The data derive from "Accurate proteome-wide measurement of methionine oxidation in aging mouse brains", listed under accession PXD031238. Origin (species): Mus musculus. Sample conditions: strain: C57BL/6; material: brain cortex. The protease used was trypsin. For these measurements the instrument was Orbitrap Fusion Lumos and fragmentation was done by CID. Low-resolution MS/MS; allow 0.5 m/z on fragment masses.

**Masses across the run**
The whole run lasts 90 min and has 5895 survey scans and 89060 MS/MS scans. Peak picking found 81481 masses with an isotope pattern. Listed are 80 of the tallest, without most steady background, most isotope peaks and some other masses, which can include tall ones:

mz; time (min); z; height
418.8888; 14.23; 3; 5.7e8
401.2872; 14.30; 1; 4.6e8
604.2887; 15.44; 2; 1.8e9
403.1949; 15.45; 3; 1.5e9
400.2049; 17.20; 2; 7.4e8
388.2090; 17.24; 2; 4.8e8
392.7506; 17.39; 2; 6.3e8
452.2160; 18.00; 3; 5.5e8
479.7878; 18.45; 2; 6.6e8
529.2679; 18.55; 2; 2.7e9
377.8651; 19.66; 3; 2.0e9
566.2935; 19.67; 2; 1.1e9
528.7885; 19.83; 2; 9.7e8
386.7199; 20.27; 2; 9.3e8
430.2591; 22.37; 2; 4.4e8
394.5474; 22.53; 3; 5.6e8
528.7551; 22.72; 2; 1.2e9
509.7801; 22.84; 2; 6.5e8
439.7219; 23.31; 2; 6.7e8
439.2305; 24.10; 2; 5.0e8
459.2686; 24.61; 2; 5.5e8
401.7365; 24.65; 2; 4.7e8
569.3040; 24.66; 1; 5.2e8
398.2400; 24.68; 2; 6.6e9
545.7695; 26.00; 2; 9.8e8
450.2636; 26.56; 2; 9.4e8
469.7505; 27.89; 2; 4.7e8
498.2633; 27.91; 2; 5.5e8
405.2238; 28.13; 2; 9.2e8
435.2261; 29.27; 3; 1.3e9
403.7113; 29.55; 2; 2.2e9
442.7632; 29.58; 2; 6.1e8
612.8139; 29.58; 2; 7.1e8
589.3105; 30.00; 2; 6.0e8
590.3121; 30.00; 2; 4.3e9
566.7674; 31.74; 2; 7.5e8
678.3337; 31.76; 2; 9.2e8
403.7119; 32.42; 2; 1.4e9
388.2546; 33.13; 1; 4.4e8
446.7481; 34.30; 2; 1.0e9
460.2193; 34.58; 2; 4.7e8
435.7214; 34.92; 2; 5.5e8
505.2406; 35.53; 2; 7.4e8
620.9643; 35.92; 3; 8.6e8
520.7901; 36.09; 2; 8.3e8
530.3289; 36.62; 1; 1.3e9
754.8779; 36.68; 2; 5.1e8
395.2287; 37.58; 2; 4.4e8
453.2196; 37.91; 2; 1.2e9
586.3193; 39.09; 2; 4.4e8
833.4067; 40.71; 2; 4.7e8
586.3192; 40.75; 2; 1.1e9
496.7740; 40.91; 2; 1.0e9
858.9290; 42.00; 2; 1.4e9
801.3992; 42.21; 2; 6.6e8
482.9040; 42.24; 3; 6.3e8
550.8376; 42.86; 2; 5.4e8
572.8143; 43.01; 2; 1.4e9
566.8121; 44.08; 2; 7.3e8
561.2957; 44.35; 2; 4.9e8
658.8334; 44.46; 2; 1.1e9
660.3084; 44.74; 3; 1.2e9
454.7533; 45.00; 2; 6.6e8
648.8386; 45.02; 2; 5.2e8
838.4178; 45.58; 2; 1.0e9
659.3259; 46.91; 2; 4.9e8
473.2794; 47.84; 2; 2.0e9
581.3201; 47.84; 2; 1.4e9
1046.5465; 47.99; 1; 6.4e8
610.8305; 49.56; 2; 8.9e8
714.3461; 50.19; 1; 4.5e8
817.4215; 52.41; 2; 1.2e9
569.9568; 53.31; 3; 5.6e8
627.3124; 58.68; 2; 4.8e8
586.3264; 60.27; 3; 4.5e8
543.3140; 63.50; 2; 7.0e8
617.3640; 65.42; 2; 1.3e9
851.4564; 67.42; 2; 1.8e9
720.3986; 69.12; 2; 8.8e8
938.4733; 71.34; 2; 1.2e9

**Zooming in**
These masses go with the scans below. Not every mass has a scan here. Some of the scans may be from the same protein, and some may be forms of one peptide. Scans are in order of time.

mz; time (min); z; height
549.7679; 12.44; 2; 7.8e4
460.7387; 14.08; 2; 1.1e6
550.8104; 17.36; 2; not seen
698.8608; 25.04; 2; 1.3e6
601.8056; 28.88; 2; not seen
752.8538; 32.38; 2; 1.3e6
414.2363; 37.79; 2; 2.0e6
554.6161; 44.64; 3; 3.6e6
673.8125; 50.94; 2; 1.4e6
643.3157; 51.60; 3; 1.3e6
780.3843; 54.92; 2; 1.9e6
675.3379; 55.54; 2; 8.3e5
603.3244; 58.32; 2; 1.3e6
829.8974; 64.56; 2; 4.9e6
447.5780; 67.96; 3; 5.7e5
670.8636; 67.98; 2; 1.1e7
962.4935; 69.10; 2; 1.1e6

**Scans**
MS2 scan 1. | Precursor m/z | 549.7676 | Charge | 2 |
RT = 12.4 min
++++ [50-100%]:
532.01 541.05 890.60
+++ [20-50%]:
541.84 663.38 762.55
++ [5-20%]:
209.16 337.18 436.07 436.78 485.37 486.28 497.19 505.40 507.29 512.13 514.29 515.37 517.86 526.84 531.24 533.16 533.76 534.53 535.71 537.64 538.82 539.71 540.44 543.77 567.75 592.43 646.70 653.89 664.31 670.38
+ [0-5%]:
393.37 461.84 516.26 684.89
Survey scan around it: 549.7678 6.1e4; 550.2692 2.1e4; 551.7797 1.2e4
Shortlist: {"AHQVASSQDR": "almost certain"}
Ions assigned:
ion	m/z
y(4)	505.40
y(5)	592.43
y(6)	663.38
y(7)	762.55
y(8)	890.60
y(9)++	514.29
b(2)	209.16
b(3)	337.18
b(4)	436.07
b(5)	507.29
parent-H2O++	541.05

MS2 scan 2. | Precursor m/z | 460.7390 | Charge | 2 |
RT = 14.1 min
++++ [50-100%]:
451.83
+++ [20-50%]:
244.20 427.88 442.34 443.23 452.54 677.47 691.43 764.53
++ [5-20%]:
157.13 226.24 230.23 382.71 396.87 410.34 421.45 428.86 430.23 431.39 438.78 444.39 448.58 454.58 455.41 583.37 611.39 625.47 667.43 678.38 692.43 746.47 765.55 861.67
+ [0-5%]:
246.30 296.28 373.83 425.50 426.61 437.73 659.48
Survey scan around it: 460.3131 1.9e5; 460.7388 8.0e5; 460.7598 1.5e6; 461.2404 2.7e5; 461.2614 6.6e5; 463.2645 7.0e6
Shortlist: {"RPGTGGGYR": "highly likely"}
Ions assigned:
ion	m/z
y(7)	667.43
y(8)	764.53
y(8)++	382.71
b(7)	583.37
b(8)	746.47
y(1)-H2O	157.13
a(2)	226.24
parent-H2O++	451.83
y(8) isotope	765.55

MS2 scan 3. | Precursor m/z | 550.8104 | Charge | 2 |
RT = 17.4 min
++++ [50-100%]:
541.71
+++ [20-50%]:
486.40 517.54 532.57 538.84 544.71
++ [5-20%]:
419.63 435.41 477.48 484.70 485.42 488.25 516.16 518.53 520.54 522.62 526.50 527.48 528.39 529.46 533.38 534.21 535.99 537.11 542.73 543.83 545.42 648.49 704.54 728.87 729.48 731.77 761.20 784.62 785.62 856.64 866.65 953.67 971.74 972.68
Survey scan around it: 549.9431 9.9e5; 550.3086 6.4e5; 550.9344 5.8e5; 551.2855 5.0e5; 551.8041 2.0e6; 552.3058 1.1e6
Shortlist: {"ENQLKMLPK": "more likely than not", "KDAHSTLLSK via the M+1 peak": "less likely"}
Ions assigned under the best match:
ion	m/z
y(4)	488.25
y(6)	729.48
y(8)	971.74
y(8)++	486.40
b(4)	485.42
y(8)-H2O	953.67
parent-H2O++	541.71
y(8) isotope	972.68

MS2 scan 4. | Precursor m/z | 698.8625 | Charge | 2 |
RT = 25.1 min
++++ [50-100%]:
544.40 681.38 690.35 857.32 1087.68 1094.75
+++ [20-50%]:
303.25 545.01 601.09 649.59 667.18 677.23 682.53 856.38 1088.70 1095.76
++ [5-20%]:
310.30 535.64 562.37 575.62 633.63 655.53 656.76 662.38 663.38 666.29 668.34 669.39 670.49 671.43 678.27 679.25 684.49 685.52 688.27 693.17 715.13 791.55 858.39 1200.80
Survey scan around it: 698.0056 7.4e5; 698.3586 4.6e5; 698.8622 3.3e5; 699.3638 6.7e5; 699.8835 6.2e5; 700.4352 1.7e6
Shortlist: {"VPLPAQTQGSDQR": "almost certain"}
Ions assigned:
ion	m/z
y(2)	303.25
y(5)	562.37
y(7)	791.55
y(10)	1087.68
y(10)++	544.40
y(11)	1200.80
y(11)++	601.09
y(12)++	649.59
b(3)	310.30
b(11)	1094.75
y(10)-H2O++	535.64
y(10) isotope	1088.70
b(11) isotope	1095.76

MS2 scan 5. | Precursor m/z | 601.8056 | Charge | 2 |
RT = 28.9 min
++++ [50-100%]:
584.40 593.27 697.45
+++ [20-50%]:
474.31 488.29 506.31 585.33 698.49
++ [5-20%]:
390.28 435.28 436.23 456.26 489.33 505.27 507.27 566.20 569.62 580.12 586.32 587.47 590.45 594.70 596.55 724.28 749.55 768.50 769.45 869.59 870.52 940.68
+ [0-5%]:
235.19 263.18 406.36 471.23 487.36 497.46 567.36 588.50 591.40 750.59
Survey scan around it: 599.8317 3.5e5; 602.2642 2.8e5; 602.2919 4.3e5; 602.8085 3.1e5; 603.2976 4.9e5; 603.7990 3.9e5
Shortlist: {"DFATAPPTSPAK": "highly likely"}
Ions assigned:
ion	m/z
y(7)	697.45
y(8)	768.50
y(9)	869.59
y(10)	940.68
b(2)	263.18
b(4)	435.28
b(5)	506.31
b(5)-H2O	488.29
a(2)	235.19
parent-H2O++	593.27
b(5)-H2O isotope	489.33
b(5) isotope	507.27
y(7) isotope	698.49
y(8) isotope	769.45

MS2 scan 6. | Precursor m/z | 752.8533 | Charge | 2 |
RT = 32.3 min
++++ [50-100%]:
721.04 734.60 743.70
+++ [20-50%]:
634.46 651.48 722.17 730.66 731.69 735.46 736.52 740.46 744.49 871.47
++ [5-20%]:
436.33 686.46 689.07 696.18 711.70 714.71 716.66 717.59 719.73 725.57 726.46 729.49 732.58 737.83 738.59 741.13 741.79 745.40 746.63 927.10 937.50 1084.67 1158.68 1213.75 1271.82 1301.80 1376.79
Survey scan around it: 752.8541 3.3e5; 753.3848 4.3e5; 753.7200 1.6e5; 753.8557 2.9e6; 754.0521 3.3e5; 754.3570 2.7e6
Shortlist: {"KYEM[+15.9949]TSDTWLSK": "almost certain"}
Ions assigned:
ion	m/z
y(5)	634.46
y(8)	937.50
y(9)	1084.67
y(10)	1213.75
y(11)	1376.79
y(11)++	689.07
b(7)	871.47
b(7)++	436.33
b(9)	1158.68
b(10)	1271.82
b(5)-H2O	651.48
parent-H2O++	743.70

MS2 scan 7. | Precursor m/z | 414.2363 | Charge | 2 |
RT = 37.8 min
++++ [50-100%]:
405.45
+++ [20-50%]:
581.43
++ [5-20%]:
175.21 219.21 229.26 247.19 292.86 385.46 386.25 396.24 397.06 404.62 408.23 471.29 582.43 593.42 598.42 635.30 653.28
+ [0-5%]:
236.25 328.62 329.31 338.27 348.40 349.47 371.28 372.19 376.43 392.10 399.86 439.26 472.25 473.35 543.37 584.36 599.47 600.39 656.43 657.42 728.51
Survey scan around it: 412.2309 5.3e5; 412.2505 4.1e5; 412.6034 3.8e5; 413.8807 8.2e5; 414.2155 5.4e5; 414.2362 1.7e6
Shortlist: unassigned

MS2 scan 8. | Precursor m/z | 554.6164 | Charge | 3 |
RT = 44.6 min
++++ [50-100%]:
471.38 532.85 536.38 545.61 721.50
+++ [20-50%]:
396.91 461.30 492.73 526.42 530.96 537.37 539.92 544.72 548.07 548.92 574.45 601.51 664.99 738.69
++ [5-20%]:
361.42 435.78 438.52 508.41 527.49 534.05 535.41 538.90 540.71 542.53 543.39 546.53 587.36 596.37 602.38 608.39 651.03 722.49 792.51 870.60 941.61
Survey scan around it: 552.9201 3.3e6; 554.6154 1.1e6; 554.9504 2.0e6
Shortlist: {"GEFHHIAM[+15.9949]FLVQSK via the M+2 peak": "about even"}
Ions assigned:
ion	m/z
y(4)	461.30
y(5)	574.45
b(4)	471.38
b(5)	608.39
b(7)	792.51
b(7)++	396.91
b(6)++ or y(6)++	361.42
y(6) or b(6)	721.50
parent-H2O+++	548.07

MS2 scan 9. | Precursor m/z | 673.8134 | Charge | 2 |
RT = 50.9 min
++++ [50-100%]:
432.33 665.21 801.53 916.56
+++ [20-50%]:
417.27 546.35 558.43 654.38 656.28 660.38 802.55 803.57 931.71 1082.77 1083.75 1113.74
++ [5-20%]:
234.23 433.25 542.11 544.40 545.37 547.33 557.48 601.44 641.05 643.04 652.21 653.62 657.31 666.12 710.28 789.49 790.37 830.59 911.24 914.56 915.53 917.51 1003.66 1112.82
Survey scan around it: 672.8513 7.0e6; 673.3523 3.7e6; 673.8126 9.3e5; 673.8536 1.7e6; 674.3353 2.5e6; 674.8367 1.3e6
Shortlist: {"M[+15.9949]DPAIFSTGDFK via the M+2 peak": "more likely than not"}
Ions assigned:
ion	m/z
y(6)	654.38
y(7)	801.53
y(8)	914.56
y(10)	1082.77
y(10)++	542.11
b(5)	544.40
y(10) isotope	1083.75

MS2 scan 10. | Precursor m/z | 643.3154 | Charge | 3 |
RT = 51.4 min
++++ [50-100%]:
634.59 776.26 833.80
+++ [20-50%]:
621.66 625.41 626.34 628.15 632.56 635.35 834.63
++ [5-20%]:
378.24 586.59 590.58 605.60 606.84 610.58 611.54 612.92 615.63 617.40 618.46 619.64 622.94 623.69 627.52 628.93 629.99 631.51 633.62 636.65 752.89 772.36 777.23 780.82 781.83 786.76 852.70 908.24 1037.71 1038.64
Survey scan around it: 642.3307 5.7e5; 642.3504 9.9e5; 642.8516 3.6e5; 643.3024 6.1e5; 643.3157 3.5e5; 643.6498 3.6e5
Shortlist: {"IM[+15.9949]DPDEQLETLHEALR via the M+2 peak": "about even"}
Ions assigned:
ion	m/z
y(5)	625.41
y(10)++	605.60
y(13)++	776.26
y(14)++	833.80
parent-H2O+++	636.65

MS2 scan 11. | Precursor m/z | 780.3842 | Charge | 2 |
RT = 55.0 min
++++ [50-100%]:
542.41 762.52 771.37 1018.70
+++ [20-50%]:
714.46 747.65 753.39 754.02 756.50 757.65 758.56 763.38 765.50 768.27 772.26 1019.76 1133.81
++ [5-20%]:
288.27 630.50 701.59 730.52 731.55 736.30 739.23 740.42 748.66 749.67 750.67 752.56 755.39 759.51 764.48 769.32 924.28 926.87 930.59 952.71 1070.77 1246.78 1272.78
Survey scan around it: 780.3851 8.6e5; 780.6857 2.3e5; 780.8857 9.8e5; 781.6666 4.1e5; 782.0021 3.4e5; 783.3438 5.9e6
Shortlist: {"SPELDPM[+15.9949]AALNDIR via the M+2 peak": "more likely than not"}
Ions assigned:
ion	m/z
y(2)	288.27
y(5)	630.50
y(6)	701.59
y(13)++	736.30
b(5)	542.41

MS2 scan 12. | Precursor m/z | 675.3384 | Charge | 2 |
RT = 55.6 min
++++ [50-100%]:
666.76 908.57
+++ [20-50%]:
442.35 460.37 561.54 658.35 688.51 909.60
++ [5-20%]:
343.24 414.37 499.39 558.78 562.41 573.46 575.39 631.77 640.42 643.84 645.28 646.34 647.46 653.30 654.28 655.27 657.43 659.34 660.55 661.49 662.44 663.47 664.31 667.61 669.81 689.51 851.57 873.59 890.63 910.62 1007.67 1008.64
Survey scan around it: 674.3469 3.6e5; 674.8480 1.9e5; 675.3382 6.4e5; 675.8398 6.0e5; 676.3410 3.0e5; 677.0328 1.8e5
Shortlist: {"DLNVGYDIGLDR": "almost certain"}
Ions assigned:
ion	m/z
y(4)	460.37
y(5)	573.46
y(6)	688.51
y(7)	851.57
y(8)	908.57
y(9)	1007.67
y(10)++	561.54
b(3)	343.24
b(4)	442.35
b(5)	499.39
b(6)	662.44
b(8)	890.63
b(8)-NH3	873.59
a(4)	414.37
parent-H2O++	666.76
y(6) isotope	689.51
y(8) isotope	909.60
y(9) isotope	1008.64

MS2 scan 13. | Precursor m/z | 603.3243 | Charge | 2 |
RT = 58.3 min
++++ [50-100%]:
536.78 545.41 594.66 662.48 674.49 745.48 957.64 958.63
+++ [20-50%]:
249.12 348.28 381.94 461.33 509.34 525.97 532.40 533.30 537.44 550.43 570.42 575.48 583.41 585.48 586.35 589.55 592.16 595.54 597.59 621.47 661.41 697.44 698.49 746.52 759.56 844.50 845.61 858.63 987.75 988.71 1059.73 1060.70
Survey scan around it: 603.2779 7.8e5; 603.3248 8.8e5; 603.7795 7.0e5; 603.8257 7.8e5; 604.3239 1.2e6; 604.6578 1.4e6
Shortlist: {"AFELAEGDLLK": "almost certain"}
Ions assigned:
ion	m/z
y(5)	545.41
y(6)	674.49
y(7)	745.48
y(8)	858.63
y(9)	987.75
b(3)	348.28
b(4)	461.33
b(5)	532.40
b(6)	661.41
b(10)	1059.73
parent-H2O++	594.66
b(5) isotope	533.30
y(7) isotope	746.52
y(9) isotope	988.71
b(10) isotope	1060.70

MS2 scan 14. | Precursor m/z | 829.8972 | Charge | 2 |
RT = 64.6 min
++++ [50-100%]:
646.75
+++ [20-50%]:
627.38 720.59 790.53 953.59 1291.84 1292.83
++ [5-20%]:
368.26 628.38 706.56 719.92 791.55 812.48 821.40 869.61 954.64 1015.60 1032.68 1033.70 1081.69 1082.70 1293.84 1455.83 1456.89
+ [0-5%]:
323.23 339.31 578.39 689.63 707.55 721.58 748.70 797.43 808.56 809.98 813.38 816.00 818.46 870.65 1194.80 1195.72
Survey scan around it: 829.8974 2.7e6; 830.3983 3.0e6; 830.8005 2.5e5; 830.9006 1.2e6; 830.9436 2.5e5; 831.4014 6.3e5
Shortlist: {"YGFPLQYYPYYGK": "almost certain"}
Ions assigned:
ion	m/z
y(5)	627.38
y(6)	790.53
y(7)	953.59
y(8)	1081.69
y(9)	1194.80
y(10)	1291.84
y(10)++	646.75
y(11)++	719.92
y(12)++	748.70
b(3)	368.26
b(5)	578.39
b(6)	706.56
b(7)	869.61
b(8)	1032.68
b(11)	1455.83
b(6)-NH3	689.63
b(8)-NH3	1015.60
y(5) isotope	628.38
b(6) isotope	707.55
y(6) isotope	791.55
b(7) isotope	870.65
y(7) isotope	954.64
b(8) isotope	1033.70
y(8) isotope	1082.70
b(11) isotope	1456.89

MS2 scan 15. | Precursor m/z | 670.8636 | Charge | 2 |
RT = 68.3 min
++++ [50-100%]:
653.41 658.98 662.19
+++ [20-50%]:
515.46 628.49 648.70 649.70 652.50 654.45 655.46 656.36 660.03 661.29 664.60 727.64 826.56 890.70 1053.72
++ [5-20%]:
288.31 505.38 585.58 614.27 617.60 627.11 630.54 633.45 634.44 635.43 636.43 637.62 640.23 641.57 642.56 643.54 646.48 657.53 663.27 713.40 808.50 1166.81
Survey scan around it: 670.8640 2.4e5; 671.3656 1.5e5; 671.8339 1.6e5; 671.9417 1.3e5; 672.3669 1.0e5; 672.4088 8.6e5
Shortlist: {"SYEAYVLNIIR": "almost certain"}
Ions assigned:
ion	m/z
y(2)	288.31
y(4)	515.46
y(5)	628.49
y(6)	727.64
y(7)	890.70
b(5)	614.27
b(6)	713.40
b(7)	826.56
b(9)	1053.72
b(10)	1166.81
b(7)-H2O	808.50
parent-H2O++	662.19

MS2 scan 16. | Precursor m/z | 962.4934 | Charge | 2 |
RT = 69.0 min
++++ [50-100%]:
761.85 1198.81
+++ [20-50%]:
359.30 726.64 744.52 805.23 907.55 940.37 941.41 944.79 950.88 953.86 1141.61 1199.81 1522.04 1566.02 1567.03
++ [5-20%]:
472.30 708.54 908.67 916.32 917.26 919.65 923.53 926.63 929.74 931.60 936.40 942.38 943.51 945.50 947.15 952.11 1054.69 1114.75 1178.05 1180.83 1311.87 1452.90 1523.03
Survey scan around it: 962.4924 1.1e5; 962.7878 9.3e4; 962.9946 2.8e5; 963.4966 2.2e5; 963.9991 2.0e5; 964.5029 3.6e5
Shortlist: {"DSLSPLIGSFYGSQLPSR": "almost certain"}
Ions assigned:
ion	m/z
y(3)	359.30
y(7)	744.52
y(8)	907.55
y(9)	1054.69
y(10)	1141.61
y(11)	1198.81
y(12)	1311.87
y(14)	1522.04
y(14)++	761.85
y(15)++	805.23
b(7)	726.64
b(11)	1180.83
b(14)	1452.90
b(15)	1566.02
b(7)-H2O	708.54
y(4) or a(5)	472.30
parent-H2O++	953.86
y(8) isotope	908.67
y(11) isotope	1199.81
y(14) isotope	1523.03
b(15) isotope	1567.03

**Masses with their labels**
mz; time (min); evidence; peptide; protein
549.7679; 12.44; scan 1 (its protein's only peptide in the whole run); AHQVASSQDR; Mettl13 (rests on one peptide)
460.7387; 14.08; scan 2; RPGTGGGYR; Shisa7
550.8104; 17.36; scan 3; ENQLKMLPK (uncertain); Erbin, if the peptide is right
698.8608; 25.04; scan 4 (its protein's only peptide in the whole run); VPLPAQTQGSDQR; Frs3 (rests on one peptide)
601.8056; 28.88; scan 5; DFATAPPTSPAK; Atg2b
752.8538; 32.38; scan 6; KYEM[+15.9949]TSDTWLSK; Dpp10
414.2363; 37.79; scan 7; unknown; -
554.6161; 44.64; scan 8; GEFHHIAM[+15.9949]FLVQSK via the M+2 peak (uncertain); Dpp10, if the peptide is right
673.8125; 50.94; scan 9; M[+15.9949]DPAIFSTGDFK via the M+2 peak (uncertain); Atg2b, if the peptide is right
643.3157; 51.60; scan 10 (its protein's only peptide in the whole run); IM[+15.9949]DPDEQLETLHEALR via the M+2 peak (only a guess); Chn1, if the peptide is right (rests on one peptide)
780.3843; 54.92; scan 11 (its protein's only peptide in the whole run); SPELDPM[+15.9949]AALNDIR via the M+2 peak (uncertain); Chn1, if the peptide is right (rests on one peptide)
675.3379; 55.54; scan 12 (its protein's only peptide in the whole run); DLNVGYDIGLDR; Kcnj4 (rests on one peptide)
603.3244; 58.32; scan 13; AFELAEGDLLK; Csmd2
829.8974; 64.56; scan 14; YGFPLQYYPYYGK; Atp1b1
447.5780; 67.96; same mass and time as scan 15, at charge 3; SYEAYVLNIIR; Atp1b1
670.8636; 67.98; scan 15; SYEAYVLNIIR; Atp1b1
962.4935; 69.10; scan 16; DSLSPLIGSFYGSQLPSR; Csmd2

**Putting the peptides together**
- Scans 13 and 16: 2 peptides of CUB and Sushi multiple domains 2 (Csmd2, V9GX34). These scans cover residues 1187-1197 and 1551-1568 of its 3611 residues.
- Scans 14 and 15: 2 peptides of Sodium/potassium-transporting ATPase subunit beta-1 (Atp1b1, P14094). These scans cover residues 97-107 and 237-249 of its 304 residues.